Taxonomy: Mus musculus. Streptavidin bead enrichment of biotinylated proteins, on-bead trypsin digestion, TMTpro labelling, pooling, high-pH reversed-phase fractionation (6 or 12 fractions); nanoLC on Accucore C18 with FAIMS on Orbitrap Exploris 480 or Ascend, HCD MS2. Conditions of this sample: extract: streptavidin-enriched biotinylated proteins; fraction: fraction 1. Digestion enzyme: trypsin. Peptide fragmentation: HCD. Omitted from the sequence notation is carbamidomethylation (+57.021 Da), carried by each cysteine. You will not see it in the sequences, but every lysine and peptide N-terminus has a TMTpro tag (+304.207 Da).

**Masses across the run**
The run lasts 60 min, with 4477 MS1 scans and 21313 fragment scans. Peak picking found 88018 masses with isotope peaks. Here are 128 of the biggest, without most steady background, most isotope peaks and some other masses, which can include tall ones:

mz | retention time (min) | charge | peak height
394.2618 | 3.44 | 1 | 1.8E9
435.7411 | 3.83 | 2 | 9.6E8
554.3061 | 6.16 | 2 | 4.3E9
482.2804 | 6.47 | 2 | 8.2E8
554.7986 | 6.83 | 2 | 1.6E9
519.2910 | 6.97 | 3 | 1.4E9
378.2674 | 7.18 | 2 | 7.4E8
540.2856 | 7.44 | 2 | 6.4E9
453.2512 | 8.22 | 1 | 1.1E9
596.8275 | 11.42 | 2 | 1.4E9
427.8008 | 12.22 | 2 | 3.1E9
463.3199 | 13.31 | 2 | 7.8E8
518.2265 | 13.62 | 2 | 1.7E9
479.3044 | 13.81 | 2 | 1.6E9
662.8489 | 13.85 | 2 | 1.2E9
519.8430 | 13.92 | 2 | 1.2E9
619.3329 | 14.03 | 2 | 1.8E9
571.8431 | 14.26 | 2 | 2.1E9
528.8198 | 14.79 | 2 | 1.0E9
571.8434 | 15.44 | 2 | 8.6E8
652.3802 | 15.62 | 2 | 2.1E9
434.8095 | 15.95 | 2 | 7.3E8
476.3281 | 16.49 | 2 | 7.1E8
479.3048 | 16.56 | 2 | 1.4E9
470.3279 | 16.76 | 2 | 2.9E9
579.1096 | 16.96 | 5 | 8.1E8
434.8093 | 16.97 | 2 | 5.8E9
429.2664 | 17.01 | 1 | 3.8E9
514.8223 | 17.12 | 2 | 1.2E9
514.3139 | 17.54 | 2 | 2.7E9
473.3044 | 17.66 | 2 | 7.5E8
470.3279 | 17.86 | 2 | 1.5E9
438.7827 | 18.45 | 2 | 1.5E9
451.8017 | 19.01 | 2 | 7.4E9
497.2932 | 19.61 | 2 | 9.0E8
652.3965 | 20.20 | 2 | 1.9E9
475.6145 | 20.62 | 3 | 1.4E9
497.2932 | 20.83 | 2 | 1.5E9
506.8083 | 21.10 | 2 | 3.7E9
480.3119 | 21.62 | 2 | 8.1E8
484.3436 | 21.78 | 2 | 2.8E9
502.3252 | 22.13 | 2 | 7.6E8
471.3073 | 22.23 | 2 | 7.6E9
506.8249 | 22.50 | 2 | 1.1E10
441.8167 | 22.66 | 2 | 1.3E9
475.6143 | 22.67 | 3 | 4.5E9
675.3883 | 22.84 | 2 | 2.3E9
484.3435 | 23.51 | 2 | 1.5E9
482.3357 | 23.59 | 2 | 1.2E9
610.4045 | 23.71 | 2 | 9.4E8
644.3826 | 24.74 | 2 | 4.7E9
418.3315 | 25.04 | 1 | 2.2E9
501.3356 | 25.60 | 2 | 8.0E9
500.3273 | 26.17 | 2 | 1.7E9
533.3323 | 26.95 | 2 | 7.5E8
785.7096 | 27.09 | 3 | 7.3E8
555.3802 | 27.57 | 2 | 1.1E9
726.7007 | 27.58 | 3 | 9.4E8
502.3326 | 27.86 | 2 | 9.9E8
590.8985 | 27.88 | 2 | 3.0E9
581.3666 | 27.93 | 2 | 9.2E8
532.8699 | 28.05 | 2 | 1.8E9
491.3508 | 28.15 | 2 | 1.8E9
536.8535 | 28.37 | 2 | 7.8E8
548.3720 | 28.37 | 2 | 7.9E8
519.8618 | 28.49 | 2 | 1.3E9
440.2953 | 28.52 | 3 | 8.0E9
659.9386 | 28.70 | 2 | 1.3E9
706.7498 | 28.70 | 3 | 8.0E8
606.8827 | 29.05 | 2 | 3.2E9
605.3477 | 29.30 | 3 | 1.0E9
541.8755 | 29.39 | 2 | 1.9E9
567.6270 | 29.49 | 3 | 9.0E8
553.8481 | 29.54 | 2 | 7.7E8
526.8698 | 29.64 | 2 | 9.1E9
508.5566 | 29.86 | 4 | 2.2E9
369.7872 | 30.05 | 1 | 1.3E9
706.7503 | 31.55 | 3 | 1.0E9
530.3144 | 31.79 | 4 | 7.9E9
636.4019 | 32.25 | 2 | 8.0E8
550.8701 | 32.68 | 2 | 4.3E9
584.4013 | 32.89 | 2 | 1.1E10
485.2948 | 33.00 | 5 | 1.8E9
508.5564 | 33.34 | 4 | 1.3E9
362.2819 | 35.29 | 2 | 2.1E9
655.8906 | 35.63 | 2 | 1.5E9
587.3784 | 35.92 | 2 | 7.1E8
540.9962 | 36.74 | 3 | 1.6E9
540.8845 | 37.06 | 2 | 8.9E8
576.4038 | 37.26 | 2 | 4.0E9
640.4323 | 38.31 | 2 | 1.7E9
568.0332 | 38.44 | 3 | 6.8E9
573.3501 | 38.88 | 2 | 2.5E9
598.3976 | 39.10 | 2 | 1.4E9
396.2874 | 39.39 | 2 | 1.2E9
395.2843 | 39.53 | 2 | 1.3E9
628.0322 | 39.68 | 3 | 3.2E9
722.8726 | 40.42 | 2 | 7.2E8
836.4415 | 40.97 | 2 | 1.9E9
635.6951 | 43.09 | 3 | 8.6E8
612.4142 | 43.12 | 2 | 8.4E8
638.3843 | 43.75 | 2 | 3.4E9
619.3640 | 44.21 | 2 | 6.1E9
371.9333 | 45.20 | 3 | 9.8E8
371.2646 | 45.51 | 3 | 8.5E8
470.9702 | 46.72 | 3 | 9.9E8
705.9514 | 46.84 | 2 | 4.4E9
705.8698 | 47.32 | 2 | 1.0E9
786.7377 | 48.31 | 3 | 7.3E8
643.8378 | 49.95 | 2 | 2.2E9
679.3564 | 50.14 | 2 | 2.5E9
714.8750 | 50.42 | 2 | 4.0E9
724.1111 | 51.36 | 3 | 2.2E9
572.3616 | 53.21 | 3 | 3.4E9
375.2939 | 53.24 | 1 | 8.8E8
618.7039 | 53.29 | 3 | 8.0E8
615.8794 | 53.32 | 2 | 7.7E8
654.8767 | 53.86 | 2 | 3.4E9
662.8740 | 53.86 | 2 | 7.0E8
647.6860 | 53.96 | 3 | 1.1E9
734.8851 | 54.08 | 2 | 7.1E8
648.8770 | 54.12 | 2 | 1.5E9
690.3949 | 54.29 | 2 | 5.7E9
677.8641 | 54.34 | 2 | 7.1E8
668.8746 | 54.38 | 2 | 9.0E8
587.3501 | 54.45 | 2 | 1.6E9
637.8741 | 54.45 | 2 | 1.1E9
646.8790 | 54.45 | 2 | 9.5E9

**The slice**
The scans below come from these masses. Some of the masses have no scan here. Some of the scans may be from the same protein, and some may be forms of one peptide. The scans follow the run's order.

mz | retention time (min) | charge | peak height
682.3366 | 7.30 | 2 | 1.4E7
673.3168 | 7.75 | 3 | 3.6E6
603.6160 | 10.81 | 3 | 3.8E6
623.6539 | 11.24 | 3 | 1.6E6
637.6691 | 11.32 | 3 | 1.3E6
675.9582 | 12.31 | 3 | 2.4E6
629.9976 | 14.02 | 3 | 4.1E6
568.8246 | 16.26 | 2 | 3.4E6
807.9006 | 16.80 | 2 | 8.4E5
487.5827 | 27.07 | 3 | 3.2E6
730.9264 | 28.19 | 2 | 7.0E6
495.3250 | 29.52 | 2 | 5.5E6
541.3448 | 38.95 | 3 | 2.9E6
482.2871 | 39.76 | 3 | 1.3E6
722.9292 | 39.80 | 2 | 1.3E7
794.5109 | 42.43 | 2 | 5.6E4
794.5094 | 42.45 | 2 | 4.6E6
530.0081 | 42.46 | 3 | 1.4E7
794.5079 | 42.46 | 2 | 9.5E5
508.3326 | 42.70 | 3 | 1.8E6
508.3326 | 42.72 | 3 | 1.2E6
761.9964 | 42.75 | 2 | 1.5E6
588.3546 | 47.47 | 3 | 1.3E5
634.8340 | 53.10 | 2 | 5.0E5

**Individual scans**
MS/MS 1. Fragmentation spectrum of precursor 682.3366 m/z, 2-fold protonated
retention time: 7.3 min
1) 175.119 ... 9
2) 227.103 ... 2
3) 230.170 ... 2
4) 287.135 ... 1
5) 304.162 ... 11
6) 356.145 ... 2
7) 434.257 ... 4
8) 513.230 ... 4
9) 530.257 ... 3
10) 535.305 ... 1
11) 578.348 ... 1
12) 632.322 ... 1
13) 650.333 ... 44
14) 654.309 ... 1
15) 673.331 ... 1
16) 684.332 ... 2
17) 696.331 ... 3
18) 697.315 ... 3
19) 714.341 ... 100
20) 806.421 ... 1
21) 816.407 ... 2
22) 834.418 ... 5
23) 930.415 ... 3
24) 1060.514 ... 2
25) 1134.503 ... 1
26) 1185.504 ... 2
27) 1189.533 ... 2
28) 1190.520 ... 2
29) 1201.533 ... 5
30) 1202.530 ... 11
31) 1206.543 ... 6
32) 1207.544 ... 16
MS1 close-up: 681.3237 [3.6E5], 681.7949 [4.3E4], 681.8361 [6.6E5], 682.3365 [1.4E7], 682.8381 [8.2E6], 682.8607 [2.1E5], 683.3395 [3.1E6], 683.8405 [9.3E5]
Best hit: ETDPSPEER
Probability correct: 99%
Protein: Band 4.1-like protein 1 (Epb41l1, Q9Z2H5)
Peaks accounted for:
175.119 → y1
304.162 → y2
530.257 → y4
714.341 → y6
930.415 → y8
434.257 → b1
535.305 → b2
650.333 → b3
834.418 → b5
1060.514 → b7
287.135 → y2-NH3
513.230 → y4-NH3
696.331 → y6-H2O
697.315 → y6-NH3
632.322 → b3-H2O
816.407 → b5-H2O
806.421 → a5
673.331 → prec-H2O 2+
227.103 → internal-PE
356.145 → internal-PEE

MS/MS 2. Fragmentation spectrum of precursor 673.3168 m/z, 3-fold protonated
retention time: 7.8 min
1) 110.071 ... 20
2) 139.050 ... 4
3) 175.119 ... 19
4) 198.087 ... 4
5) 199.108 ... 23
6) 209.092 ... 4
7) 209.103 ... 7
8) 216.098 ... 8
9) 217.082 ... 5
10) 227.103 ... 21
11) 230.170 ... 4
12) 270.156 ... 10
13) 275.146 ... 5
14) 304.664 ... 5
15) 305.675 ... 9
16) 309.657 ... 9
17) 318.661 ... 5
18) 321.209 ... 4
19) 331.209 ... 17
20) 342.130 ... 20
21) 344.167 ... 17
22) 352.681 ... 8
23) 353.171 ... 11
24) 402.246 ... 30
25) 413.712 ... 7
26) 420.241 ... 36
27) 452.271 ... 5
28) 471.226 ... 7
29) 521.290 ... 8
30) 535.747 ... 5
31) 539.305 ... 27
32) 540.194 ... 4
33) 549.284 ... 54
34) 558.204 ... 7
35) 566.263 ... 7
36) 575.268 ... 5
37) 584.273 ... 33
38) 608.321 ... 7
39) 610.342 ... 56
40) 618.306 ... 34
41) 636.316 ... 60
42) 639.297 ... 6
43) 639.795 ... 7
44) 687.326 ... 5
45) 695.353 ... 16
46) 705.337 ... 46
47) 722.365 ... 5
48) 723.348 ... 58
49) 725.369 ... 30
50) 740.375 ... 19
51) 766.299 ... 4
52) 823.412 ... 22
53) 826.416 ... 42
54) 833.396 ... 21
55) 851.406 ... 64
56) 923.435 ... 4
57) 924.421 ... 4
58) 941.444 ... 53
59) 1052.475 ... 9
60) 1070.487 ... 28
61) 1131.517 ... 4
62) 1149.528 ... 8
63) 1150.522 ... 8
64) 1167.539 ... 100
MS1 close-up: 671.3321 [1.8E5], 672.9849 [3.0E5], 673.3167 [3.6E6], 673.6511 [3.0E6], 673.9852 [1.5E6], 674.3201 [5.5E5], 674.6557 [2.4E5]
Best hit: DESSQPEDTDAHAGVR
Probability correct: 99%
Protein: Glutamate rich 3 (Erich3, F6QRE9)
Peaks accounted for:
175.119 → y1
331.209 → y3
402.246 → y4
539.305 → y5
270.156 → y5 2+
610.342 → y6
305.675 → y6 2+
725.369 → y7
826.416 → y8
413.712 → y8 2+
941.444 → y9
471.226 → y9 2+
1070.487 → y10
535.747 → y10 2+
1167.539 → y11
584.273 → y11 2+
420.241 → b1
549.284 → b2
636.316 → b3
723.348 → b4
851.406 → b5
923.435 → y9-H2O
924.421 → y9-NH3
1052.475 → y10-H2O
1149.528 → y11-H2O
1150.522 → y11-NH3
575.268 → y11-H2O 2+
639.297 → y12-H2O 2+
639.795 → y12-NH3 2+
618.306 → b3-H2O
705.337 → b4-H2O
833.396 → b5-H2O
521.290 → a2
608.321 → a3
695.353 → a4
823.412 → a5
198.087 → internal-SQ-H2O
199.108 → internal-PE-CO
209.092 → internal-PE-H2O
209.103 → internal-AH
216.098 → internal-SQ
217.082 → internal-ES
227.103 → internal-PE
342.130 → internal-PED
558.204 → internal-PEDTD
110.071 → Imm-H

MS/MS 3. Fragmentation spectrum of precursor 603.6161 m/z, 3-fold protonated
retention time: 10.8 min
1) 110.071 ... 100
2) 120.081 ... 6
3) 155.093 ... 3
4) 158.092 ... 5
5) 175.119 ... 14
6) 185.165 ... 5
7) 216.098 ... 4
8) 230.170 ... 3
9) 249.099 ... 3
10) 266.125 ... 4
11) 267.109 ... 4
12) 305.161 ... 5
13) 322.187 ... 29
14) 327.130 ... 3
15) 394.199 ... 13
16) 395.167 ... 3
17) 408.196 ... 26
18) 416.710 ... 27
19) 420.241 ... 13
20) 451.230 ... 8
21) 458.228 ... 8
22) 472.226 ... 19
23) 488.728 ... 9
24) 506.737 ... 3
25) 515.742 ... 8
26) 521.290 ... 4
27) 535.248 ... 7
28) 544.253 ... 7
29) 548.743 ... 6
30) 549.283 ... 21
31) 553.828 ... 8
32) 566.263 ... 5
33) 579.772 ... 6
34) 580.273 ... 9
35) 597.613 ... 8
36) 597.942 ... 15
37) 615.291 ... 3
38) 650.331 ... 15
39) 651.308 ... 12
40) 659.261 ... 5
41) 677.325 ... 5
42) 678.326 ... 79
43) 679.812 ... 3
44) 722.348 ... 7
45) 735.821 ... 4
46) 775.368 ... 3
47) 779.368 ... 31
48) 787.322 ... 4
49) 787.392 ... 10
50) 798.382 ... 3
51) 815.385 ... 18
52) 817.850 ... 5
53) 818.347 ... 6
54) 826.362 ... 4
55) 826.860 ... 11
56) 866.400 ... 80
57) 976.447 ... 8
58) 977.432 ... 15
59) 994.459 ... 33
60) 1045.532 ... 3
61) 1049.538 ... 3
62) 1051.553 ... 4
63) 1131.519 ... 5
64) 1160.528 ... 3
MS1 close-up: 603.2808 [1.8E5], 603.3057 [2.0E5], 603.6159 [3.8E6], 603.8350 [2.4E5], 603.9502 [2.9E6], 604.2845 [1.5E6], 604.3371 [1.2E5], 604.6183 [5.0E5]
Best hit: DEEHQSGAAEEFR
Probability correct: 99%
Protein: Glutamate rich 3 (Erich3, F6QRE9)
Peaks accounted for:
175.119 → y1
322.187 → y2
451.230 → y3
580.273 → y4
651.308 → y5
722.348 → y6
779.368 → y7
866.400 → y8
994.459 → y9
1131.519 → y10
566.263 → y10 2+
420.241 → b1
549.283 → b2
678.326 → b3
815.385 → b4
408.196 → b4 2+
472.226 → b5 2+
515.742 → b6 2+
544.253 → b7 2+
579.772 → b8 2+
615.291 → b9 2+
679.812 → b10 2+
158.092 → y1-NH3
305.161 → y2-NH3
976.447 → y9-H2O
977.432 → y9-NH3
488.728 → y9-H2O 2+
506.737 → b6-H2O 2+
535.248 → b7-H2O 2+
735.821 → b11-NH3 2+
521.290 → a2
650.331 → a3
787.392 → a4
597.613 → prec-H2O 3+
597.942 → prec-NH3 3+
216.098 → internal-QS
249.099 → internal-EH-H2O
266.125 → internal-HQ
267.109 → internal-EH
395.167 → internal-EHQ
110.071 → Imm-H
120.081 → Imm-F

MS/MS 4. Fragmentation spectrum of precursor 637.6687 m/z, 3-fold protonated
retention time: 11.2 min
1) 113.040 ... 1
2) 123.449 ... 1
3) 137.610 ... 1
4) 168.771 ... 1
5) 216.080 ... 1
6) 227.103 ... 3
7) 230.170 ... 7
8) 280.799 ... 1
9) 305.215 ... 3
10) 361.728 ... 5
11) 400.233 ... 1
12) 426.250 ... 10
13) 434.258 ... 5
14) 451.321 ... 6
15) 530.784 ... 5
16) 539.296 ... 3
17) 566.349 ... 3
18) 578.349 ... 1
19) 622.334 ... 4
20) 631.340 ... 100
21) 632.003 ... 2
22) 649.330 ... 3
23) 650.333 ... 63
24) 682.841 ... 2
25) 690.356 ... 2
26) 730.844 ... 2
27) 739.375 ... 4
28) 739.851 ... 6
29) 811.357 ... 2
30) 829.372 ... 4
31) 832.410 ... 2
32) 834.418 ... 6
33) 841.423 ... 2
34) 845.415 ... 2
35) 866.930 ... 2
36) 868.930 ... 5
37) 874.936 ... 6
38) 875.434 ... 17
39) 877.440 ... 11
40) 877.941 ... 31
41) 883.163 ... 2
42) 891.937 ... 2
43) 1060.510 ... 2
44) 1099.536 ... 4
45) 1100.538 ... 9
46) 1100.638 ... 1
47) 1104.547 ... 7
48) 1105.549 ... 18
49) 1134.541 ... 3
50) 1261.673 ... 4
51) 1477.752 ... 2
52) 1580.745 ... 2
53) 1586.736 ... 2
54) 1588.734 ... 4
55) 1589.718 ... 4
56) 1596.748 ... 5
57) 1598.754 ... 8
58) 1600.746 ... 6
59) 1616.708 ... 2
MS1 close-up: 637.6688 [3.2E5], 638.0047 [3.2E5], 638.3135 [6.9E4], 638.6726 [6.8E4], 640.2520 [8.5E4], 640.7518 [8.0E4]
Against scan 1, the neutral mass is about 547.33 Da heavier. The peaks in common include scan 1's b1, b3, b5 and b7. Moved by the same mass: scan 1's y6 to 1261.673 (y8 here), y8 to 1477.752 (y10 here).
Best hit: ETDPSPEERDK
Probability correct: 98%
Protein: Band 4.1-like protein 1 (Epb41l1, Q9Z2H5)
Peaks accounted for:
451.321 → y1
566.349 → y2
361.728 → y3 2+
426.250 → y4 2+
539.296 → y6 2+
1261.673 → y8
631.340 → y8 2+
1477.752 → y10
739.375 → y10 2+
434.258 → b1
650.333 → b3
834.418 → b5
1060.510 → b7
730.844 → b10 2+
530.784 → y6-NH3 2+
622.334 → a3
227.103 → internal-PE
305.215 → cleaved tag

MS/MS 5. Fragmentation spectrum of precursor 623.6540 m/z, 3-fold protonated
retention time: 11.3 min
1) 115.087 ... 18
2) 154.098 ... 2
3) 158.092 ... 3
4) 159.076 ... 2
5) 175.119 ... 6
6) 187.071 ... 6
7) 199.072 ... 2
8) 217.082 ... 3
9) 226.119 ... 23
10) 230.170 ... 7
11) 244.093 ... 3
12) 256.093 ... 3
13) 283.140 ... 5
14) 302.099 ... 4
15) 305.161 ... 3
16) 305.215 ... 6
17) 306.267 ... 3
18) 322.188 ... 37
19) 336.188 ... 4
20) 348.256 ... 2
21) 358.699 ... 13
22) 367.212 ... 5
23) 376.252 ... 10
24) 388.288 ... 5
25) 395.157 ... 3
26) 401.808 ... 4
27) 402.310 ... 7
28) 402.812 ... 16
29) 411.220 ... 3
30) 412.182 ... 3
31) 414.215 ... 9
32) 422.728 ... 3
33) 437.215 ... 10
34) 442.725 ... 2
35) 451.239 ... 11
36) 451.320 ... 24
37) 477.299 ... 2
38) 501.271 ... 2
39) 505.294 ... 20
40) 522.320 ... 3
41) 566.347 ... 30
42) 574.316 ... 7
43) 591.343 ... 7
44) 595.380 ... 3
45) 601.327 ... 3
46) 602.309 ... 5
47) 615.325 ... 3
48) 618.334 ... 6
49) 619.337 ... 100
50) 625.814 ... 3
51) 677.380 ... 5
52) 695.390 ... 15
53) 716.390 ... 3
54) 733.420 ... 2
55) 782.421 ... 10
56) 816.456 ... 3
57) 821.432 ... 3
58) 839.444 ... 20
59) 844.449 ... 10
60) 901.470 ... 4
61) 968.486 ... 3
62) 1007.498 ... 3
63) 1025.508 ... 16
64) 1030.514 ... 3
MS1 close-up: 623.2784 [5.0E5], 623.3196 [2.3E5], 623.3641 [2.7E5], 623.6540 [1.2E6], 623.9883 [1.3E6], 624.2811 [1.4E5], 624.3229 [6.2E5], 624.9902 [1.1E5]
Best hit: AENPQGEGSEDK
Probability correct: 99%
Protein: Glutamate rich 3 (Erich3, F6QRE9)
Peaks accounted for:
451.320 → y1
566.347 → y2
695.390 → y3
782.421 → y4
839.444 → y5
968.486 → y6
1025.508 → y7
625.814 → y9 2+
376.252 → b1
505.294 → b2
619.337 → b3
716.390 → b4
844.449 → b5
901.470 → b6
1030.514 → b7
677.380 → y3-H2O
821.432 → y5-H2O
411.220 → y5-H2O 2+
1007.498 → y7-H2O
601.327 → b3-H2O
602.309 → b3-NH3
348.256 → a1
477.299 → a2
591.343 → a3
816.456 → a5
159.076 → internal-GE-CO
187.071 → internal-GE
199.072 → internal-SE-H2O
217.082 → internal-SE
226.119 → internal-PQ
244.093 → internal-EN
283.140 → internal-PQG
412.182 → internal-PQGE
305.215 → cleaved tag

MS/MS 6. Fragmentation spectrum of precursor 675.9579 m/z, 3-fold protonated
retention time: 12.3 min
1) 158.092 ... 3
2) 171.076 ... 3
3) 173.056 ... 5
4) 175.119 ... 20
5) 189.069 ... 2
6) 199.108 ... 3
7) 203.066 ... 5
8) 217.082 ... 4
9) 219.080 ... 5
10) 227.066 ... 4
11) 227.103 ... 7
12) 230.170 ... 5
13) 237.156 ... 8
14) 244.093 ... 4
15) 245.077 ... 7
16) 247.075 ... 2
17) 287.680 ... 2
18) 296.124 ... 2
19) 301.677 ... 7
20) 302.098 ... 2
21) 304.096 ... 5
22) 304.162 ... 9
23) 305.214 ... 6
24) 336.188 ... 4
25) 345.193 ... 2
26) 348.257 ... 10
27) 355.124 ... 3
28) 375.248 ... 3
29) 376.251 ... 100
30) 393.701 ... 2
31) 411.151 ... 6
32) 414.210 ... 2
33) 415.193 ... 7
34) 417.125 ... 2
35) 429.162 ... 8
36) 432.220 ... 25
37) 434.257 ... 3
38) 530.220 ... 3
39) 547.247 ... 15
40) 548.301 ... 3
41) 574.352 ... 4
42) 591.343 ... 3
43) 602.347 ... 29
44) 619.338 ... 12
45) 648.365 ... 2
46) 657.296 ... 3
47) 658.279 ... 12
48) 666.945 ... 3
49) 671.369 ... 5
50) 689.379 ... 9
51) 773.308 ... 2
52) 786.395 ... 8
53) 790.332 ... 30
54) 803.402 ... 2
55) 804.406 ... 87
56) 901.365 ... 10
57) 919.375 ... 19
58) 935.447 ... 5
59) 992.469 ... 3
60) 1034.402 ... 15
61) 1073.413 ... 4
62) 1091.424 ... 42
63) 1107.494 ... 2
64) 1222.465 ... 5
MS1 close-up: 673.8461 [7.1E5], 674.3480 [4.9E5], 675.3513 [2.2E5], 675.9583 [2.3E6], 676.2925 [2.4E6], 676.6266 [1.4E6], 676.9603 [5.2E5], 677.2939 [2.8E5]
Best hit: APESDMGDEDQDQER
Probability correct: 99%
Protein: Band 4.1-like protein 1 (Epb41l1, Q9Z2H5)
Peaks accounted for:
175.119 → y1
304.162 → y2
432.220 → y3
547.247 → y4
790.332 → y6
919.375 → y7
1034.402 → y8
1091.424 → y9
1222.465 → y10
376.251 → b1
602.347 → b3
689.379 → b4
804.406 → b5
935.447 → b6
992.469 → b7
1107.494 → b8
158.092 → y1-NH3
414.210 → y3-H2O
415.193 → y3-NH3
530.220 → y4-NH3
657.296 → y5-H2O
658.279 → y5-NH3
773.308 → y6-NH3
901.365 → y7-H2O
1073.413 → y9-H2O
671.369 → b4-H2O
786.395 → b5-H2O
348.257 → a1
574.352 → a3
173.056 → internal-GD
189.069 → internal-MG
199.108 → internal-PE-CO
203.066 → internal-SD
217.082 → internal-ES
219.080 → internal-DM-CO
227.066 → internal-DE-H2O
227.103 → internal-PE
244.093 → internal-DQ
245.077 → internal-DE
247.075 → internal-DM
302.098 → internal-GDE
304.096 → internal-DMG
417.125 → internal-GDED
429.162 → internal-PESD
305.214 → cleaved tag

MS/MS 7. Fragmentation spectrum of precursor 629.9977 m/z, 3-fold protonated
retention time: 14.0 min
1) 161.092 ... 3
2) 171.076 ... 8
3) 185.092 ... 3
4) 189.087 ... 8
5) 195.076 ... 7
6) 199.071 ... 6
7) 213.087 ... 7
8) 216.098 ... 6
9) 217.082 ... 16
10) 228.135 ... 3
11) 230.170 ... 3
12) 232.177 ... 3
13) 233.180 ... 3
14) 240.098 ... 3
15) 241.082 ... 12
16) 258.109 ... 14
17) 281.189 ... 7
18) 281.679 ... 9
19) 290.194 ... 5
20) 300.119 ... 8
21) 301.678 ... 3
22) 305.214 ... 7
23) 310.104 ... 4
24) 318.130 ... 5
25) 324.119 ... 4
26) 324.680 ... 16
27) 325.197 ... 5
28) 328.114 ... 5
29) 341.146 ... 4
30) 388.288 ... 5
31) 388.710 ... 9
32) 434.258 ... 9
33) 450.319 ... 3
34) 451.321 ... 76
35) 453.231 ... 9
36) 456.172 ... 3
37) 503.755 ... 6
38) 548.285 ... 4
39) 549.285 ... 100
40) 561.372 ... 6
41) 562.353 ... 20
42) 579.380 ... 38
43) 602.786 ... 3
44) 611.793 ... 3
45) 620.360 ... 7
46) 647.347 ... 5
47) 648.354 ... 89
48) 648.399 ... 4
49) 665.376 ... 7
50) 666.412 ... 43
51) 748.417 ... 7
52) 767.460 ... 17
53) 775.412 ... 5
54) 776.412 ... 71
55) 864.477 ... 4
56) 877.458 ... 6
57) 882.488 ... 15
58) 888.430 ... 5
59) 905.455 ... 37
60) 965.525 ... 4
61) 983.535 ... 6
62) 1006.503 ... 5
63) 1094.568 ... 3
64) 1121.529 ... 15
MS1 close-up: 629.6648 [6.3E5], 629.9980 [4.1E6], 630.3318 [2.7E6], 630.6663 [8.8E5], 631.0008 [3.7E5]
Best hit: EDVQETDTSQK
Probability correct: 99%
Protein: Alpha-1-antitrypsin 1-2 (Serpina1b, P22599) (or a close relative)
Peaks accounted for:
451.321 → y1
579.380 → y2
290.194 → y2 2+
666.412 → y3
767.460 → y4
882.488 → y5
983.535 → y6
434.258 → b1
549.285 → b2
648.354 → b3
776.412 → b4
905.455 → b5
1006.503 → b6
1121.529 → b7
561.372 → y2-H2O
562.353 → y2-NH3
281.679 → y2-NH3 2+
648.399 → y3-H2O
325.197 → y3-NH3 2+
864.477 → y5-H2O
965.525 → y6-H2O
1094.568 → y7-H2O
548.285 → y7-NH3 2+
888.430 → b5-NH3
620.360 → a3
748.417 → a4
877.458 → a5
161.092 → internal-TS-CO
171.076 → internal-TS-H2O
189.087 → internal-TS
199.071 → internal-TD-H2O
216.098 → internal-SQ
217.082 → internal-TD
228.135 → internal-VQ
240.098 → internal-QE-H2O
258.109 → internal-QE
300.119 → internal-TDT-H2O
318.130 → internal-TDT
305.214 → cleaved tag

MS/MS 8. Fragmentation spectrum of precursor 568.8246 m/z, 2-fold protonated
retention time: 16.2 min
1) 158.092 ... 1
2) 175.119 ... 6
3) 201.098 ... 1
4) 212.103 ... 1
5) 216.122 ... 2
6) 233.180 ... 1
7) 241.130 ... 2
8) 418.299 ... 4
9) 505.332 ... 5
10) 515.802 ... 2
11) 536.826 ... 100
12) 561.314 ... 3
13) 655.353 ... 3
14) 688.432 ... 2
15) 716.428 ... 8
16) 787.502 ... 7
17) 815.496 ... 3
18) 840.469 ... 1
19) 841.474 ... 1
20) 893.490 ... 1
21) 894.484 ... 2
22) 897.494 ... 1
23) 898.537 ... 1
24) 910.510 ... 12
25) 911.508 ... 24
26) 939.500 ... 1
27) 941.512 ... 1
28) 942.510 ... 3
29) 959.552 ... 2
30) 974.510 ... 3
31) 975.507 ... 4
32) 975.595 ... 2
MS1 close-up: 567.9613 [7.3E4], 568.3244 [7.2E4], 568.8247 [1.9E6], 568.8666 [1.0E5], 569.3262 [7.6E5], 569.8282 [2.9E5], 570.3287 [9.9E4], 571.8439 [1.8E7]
Best hit: LSPNVM[Oxidation]R
Probability correct: 90%
Protein: Enoyl-CoA delta isomerase 3, peroxisomal (Eci3, Q78JN3)
Peaks accounted for:
175.119 → y1
418.299 → b1
505.332 → b2
716.428 → b4
815.496 → b5
158.092 → y1-NH3
655.353 → y6-CH4SO
898.537 → b6-CH4SO
688.432 → a4
787.502 → a5
536.826 → prec-CH4SO 2+

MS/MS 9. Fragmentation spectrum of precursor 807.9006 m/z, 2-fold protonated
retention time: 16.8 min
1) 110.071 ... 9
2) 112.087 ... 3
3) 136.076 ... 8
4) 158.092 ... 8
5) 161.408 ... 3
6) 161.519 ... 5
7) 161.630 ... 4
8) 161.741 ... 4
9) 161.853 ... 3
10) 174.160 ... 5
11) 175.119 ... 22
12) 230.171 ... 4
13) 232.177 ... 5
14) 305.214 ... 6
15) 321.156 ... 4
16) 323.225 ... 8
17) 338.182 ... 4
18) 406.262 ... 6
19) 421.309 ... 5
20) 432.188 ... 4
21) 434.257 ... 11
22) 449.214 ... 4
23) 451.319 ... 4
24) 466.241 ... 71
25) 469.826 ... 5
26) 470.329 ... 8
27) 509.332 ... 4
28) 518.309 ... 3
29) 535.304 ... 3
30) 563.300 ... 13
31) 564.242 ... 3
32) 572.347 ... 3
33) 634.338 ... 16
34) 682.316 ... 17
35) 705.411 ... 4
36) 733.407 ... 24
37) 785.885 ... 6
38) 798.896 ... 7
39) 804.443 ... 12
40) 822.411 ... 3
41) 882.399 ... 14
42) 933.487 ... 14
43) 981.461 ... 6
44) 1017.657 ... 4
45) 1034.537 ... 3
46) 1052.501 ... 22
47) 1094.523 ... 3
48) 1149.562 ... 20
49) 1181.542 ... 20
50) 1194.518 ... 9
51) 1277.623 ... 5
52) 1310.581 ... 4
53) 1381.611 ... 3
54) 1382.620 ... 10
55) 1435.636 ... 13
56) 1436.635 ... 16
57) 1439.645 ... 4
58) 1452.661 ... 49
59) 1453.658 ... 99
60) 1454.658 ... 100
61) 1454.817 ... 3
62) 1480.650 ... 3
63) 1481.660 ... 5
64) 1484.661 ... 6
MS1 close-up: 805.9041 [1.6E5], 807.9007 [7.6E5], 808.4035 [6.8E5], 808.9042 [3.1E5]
Best hit: EEAVAETDQYR
Probability correct: 99%
Protein: V-type proton ATPase subunit G 3 (Atp6v1g3, Q8BMC1)
Peaks accounted for:
175.119 → y1
338.182 → y2
466.241 → y3
682.316 → y5
882.399 → y7
981.461 → y8
1052.501 → y9
1181.542 → y10
434.257 → b1
563.300 → b2
634.338 → b3
733.407 → b4
804.443 → b5
933.487 → b6
1034.537 → b7
1149.562 → b8
1277.623 → b9
158.092 → y1-NH3
321.156 → y2-NH3
449.214 → y3-NH3
564.242 → y4-NH3
406.262 → a1
535.304 → a2
705.411 → a4
798.896 → prec-H2O 2+
112.087 → Imm-R-NH3
136.076 → Imm-Y
305.214 → cleaved tag

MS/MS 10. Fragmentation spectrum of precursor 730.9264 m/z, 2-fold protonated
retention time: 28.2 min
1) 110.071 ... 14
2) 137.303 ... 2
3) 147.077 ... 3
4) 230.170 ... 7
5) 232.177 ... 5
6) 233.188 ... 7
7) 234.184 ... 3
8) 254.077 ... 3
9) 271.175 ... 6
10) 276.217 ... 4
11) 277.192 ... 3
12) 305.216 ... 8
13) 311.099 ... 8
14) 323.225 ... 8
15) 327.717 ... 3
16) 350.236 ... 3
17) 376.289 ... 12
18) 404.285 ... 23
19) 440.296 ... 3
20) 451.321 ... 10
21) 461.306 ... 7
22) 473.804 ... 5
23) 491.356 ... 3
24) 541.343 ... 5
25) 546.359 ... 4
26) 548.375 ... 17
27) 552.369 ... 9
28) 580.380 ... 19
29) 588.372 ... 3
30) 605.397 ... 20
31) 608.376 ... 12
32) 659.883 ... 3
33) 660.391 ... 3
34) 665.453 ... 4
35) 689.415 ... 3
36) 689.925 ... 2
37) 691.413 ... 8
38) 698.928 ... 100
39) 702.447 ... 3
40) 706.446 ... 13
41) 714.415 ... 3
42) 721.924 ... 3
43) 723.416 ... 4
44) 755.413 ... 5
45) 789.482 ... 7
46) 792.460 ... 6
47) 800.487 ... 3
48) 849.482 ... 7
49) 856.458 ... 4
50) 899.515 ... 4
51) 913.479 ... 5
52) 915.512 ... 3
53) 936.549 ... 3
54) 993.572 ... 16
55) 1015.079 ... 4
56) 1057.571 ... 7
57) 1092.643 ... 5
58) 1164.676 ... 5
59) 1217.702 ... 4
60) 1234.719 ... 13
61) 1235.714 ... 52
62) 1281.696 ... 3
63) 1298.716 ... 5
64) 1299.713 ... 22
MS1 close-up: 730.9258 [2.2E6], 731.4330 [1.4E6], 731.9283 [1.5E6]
Best hit: VGFM[Oxidation]TGPK
Probability correct: 99%
Protein: Kynurenine/alpha-aminoadipate aminotransferase, mitochondrial (Aadat, Q9WVM8)
Peaks accounted for:
451.321 → y1
548.375 → y2
605.397 → y3
706.446 → y4
1057.571 → y7
404.285 → b1
461.306 → b2
608.376 → b3
755.413 → b4
856.458 → b5
913.479 → b6
588.372 → y3-NH3
689.415 → y4-NH3
789.482 → y5-CH4SO
936.549 → y6-CH4SO
993.572 → y7-CH4SO
691.413 → b4-CH4SO
792.460 → b5-CH4SO
849.482 → b6-CH4SO
376.289 → a1
580.380 → a3
698.928 → prec-CH4SO 2+
721.924 → prec-H2O 2+
305.216 → cleaved tag

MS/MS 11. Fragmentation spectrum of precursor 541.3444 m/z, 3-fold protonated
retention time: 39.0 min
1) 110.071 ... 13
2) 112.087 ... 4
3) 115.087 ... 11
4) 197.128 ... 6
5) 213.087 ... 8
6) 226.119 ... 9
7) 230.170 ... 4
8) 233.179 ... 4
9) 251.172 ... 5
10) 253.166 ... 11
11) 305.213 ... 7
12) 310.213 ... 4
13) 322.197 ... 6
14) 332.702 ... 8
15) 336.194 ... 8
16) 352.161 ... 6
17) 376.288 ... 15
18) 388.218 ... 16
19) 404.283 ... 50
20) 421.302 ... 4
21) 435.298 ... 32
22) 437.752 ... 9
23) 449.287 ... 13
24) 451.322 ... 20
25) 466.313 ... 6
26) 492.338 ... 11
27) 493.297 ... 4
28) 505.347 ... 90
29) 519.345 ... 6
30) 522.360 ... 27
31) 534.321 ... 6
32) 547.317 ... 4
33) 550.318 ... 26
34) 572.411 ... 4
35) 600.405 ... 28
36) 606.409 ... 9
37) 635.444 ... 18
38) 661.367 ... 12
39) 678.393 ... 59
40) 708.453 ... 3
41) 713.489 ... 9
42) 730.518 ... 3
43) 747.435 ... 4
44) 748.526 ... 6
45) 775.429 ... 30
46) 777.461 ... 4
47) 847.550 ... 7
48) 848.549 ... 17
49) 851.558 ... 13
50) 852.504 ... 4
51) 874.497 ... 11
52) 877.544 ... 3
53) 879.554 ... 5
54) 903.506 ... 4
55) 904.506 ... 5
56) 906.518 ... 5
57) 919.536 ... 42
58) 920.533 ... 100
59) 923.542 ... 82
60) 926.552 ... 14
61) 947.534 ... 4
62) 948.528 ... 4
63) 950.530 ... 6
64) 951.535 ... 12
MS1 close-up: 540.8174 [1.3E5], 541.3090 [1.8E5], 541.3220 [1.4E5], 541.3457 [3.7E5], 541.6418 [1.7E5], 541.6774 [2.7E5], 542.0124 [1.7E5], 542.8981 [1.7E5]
Best hit: STGPQVILAK
Probability correct: 99%
Protein: Unconventional myosin-VIIb (Myo7b, Q99MZ6)
Peaks accounted for:
451.322 → y1
522.360 → y2
635.444 → y3
748.526 → y4
493.297 → b2
550.318 → b3
775.429 → b5
874.497 → b6
730.518 → y4-H2O
747.435 → a5
305.213 → cleaved tag

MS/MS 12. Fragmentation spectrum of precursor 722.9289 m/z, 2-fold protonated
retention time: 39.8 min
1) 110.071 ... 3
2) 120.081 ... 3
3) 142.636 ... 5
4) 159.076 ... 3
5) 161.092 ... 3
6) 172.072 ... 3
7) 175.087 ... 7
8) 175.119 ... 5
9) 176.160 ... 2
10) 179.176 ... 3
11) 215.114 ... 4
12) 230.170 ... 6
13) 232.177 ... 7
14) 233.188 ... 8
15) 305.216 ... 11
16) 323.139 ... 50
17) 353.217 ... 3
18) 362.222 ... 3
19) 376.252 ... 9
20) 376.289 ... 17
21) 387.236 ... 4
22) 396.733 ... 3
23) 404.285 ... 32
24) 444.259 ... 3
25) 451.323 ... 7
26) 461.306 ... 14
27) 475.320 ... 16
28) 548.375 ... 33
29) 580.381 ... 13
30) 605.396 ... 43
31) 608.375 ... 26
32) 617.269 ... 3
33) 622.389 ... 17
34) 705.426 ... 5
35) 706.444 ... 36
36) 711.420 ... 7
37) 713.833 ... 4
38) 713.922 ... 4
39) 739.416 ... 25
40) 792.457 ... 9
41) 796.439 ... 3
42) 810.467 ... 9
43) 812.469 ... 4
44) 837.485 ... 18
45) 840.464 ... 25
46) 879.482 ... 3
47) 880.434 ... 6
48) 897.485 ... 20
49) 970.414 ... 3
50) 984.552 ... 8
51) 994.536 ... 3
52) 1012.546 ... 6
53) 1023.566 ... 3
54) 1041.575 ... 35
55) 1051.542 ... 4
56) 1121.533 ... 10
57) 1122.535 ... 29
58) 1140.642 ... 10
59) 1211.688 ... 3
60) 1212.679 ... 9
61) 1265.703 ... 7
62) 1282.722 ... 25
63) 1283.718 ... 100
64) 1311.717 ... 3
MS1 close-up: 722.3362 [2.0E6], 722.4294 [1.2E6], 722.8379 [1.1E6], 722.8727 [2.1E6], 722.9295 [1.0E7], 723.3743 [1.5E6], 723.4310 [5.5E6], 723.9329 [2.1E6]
Compared with scan 10, this peptide measures about 15.99 Da lighter. Shared peaks include that scan's b1, b2, b3, y1, y2, y3 and y4. Moved by the same mass: scan 10's b4 to 739.416, b5 to 840.464, b6 to 897.485, y7 to 1041.575.
Best hit: VGFMTGPK
Probability correct: 99%
Protein: Kynurenine/alpha-aminoadipate aminotransferase, mitochondrial (Aadat, Q9WVM8)
Peaks accounted for:
451.323 → y1
548.375 → y2
605.396 → y3
706.444 → y4
837.485 → y5
984.552 → y6
1041.575 → y7
404.285 → b1
461.306 → b2
608.375 → b3
739.416 → b4
840.464 → b5
897.485 → b6
994.536 → b7
1023.566 → y7-H2O
879.482 → b6-H2O
376.289 → a1
580.381 → a3
711.420 → a4
812.469 → a5
713.922 → prec-H2O 2+
159.076 → internal-TG
120.081 → Imm-F
305.216 → cleaved tag

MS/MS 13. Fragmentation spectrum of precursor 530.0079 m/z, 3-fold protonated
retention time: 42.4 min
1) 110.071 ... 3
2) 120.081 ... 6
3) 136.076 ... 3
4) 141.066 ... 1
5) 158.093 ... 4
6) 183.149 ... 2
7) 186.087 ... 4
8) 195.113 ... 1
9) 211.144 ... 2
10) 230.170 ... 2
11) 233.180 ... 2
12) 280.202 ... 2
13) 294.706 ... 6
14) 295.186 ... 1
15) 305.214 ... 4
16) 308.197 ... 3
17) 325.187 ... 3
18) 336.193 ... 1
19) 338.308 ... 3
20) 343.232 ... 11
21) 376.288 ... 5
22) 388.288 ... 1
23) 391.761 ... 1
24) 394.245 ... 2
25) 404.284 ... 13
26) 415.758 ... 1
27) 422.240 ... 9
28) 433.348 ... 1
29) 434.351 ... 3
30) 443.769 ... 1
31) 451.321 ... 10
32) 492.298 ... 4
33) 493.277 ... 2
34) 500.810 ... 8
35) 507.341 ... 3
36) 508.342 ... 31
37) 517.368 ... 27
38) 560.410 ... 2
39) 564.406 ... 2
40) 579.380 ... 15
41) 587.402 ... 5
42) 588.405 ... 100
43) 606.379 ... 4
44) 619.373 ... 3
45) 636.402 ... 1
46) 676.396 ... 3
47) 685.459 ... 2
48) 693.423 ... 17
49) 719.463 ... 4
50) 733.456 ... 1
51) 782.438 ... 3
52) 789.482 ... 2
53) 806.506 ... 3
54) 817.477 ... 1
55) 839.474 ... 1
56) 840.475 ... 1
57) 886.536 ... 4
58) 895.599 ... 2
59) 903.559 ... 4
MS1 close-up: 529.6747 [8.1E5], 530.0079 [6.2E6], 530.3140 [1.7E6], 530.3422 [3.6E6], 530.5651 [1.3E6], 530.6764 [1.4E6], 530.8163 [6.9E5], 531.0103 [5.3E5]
Best hit: VIAPPLNAGK
Probability correct: 99%
Protein: Vacuolar protein sorting-associated protein 8 homolog (Vps8, Q0P5W1)
Peaks accounted for:
451.321 → y1
508.342 → y2
579.380 → y3
693.423 → y4
806.506 → y5
903.559 → y6
500.810 → y7 2+
404.284 → b1
517.368 → b2
588.405 → b3
685.459 → b4
895.599 → b6
676.396 → y4-NH3
789.482 → y5-NH3
886.536 → y6-NH3
443.769 → y6-NH3 2+
492.298 → y7-NH3 2+
376.288 → a1
560.410 → a3
158.093 → internal-NA-CO
183.149 → internal-PL-CO
186.087 → internal-NA
195.113 → internal-PP
211.144 → internal-PL
308.197 → internal-PPL
325.187 → internal-PLN
422.240 → internal-PPLN
493.277 → internal-PPLNA
305.214 → cleaved tag

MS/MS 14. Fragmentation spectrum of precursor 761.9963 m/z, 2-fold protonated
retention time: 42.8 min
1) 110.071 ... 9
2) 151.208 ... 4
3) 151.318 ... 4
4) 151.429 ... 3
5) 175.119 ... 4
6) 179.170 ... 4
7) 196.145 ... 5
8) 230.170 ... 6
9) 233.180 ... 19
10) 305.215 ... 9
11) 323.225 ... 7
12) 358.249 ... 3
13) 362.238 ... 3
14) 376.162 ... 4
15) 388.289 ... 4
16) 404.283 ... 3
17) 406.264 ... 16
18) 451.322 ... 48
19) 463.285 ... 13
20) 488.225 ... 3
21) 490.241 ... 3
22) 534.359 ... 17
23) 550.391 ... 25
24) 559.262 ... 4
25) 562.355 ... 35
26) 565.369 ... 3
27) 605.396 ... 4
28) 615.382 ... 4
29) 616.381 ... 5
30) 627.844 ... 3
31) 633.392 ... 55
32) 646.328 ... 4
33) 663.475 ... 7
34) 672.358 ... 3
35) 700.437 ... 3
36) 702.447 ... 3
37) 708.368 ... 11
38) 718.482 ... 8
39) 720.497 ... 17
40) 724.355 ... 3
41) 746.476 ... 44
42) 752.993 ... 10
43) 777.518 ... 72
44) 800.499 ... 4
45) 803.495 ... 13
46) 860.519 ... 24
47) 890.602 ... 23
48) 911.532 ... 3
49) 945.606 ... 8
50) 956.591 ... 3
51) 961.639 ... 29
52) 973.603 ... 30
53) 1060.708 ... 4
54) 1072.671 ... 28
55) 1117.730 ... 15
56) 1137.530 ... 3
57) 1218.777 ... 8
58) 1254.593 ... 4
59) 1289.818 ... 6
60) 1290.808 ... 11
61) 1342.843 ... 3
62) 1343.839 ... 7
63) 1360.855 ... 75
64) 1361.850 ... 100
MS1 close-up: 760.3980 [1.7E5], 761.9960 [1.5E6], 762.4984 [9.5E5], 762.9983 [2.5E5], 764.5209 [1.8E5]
Best hit: TGVAIGGIVK
Probability correct: 99%
Protein: Unconventional myosin-VIIb (Myo7b, Q99MZ6)
Peaks accounted for:
451.322 → y1
550.391 → y2
663.475 → y3
720.497 → y4
777.518 → y5
890.602 → y6
961.639 → y7
1060.708 → y8
1117.730 → y9
406.264 → b1
463.285 → b2
562.355 → b3
633.392 → b4
746.476 → b5
803.495 → b6
860.519 → b7
973.603 → b8
1072.671 → b9
615.382 → b4-H2O
534.359 → a3
605.396 → a4
718.482 → a5
945.606 → a8
752.993 → prec-H2O 2+
305.215 → cleaved tag

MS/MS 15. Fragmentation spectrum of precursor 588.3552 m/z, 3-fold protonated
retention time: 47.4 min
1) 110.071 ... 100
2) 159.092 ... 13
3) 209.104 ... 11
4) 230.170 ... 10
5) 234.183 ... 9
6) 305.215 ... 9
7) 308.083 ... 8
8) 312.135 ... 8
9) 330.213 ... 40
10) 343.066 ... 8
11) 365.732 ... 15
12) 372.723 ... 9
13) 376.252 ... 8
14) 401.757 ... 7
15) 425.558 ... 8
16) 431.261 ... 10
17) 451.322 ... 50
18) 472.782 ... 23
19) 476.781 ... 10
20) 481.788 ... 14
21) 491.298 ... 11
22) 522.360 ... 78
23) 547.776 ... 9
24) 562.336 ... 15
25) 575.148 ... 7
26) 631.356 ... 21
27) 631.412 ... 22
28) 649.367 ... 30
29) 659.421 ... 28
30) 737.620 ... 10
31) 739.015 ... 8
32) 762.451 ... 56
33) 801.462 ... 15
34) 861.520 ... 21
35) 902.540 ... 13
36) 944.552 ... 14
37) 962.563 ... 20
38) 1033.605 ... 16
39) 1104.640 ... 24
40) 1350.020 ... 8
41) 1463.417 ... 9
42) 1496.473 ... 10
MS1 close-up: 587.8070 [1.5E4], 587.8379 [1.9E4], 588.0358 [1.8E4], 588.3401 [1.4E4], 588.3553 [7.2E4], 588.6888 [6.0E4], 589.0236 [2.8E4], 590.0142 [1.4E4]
Best hit: WASLVTAAHAK
Probability correct: 99%
Protein: Unconventional myosin-VIIb (Myo7b, Q99MZ6)
Peaks accounted for:
451.322 → y1
522.360 → y2
659.421 → y3
330.213 → y3 2+
365.732 → y4 2+
902.540 → y6
491.298 → b1
562.336 → b2
649.367 → b3
762.451 → b4
861.520 → b5
962.563 → b6
1033.605 → b7
1104.640 → b8
631.356 → b3-H2O
944.552 → b6-H2O
209.104 → internal-AH
110.071 → Imm-H
159.092 → Imm-W
305.215 → cleaved tag

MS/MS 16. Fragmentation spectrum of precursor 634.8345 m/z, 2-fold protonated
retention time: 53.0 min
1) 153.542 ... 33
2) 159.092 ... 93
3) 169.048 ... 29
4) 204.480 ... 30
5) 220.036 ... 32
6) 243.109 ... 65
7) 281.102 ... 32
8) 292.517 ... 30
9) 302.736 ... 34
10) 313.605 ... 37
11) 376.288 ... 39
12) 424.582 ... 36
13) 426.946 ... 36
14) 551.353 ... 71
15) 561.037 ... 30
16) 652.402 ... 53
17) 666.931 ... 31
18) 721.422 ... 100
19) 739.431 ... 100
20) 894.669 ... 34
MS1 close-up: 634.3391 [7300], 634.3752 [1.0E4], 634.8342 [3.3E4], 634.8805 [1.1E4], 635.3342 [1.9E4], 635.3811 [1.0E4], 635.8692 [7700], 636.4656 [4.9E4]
Best hit: not identified

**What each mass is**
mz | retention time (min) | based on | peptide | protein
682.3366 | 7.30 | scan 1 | ETDPSPEER | Epb41l1
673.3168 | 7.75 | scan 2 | DESSQPEDTDAHAGVR | Erich3
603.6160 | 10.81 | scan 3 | DEEHQSGAAEEFR | Erich3
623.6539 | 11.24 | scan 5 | AENPQGEGSEDK | Erich3
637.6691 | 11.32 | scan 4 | ETDPSPEERDK | Epb41l1
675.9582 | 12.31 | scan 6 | APESDMGDEDQDQER | Epb41l1
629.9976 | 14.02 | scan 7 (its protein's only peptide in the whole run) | EDVQETDTSQK | Serpina1b (or a close relative) (rests on one peptide)
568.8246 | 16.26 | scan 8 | LSPNVM[Oxidation]R | Eci3
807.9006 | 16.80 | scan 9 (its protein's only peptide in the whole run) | EEAVAETDQYR | Atp6v1g3 (rests on one peptide)
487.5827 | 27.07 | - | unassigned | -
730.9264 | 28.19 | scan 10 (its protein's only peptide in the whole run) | VGFM[Oxidation]TGPK | Aadat (rests on one peptide)
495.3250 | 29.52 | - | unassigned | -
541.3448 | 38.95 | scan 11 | STGPQVILAK | Myo7b
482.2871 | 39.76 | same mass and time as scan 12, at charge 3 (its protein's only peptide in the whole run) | VGFMTGPK | Aadat (rests on one peptide)
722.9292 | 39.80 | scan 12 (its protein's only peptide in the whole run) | VGFMTGPK | Aadat (rests on one peptide)
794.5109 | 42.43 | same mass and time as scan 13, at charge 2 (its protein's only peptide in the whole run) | VIAPPLNAGK | Vps8 (rests on one peptide)
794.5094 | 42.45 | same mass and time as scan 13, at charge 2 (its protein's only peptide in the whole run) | VIAPPLNAGK | Vps8 (rests on one peptide)
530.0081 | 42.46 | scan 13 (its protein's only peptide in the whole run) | VIAPPLNAGK | Vps8 (rests on one peptide)
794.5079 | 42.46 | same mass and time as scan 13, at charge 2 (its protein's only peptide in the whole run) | VIAPPLNAGK | Vps8 (rests on one peptide)
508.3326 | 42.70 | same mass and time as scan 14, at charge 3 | TGVAIGGIVK | Myo7b
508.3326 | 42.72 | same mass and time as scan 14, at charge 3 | TGVAIGGIVK | Myo7b
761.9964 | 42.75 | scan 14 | TGVAIGGIVK | Myo7b
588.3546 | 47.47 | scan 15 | WASLVTAAHAK | Myo7b
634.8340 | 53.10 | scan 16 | unassigned | -

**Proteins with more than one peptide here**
- Scans 1, 4 and 6: 3 peptides of Band 4.1-like protein 1 (Epb41l1, Q9Z2H5). These scans cover residues 575-589 and 864-874 of its 879 residues.
- Scans 2, 3 and 5: 3 peptides of Glutamate rich 3 (Erich3, F6QRE9). These scans cover residues 782-797, 1458-1469 and 1616-1628 of its 1637 residues.
- Scans 11, 14 and 15: 3 peptides of Unconventional myosin-VIIb (Myo7b, Q99MZ6). These scans cover residues 20-29, 880-889 and 1366-1376 of its 2113 residues.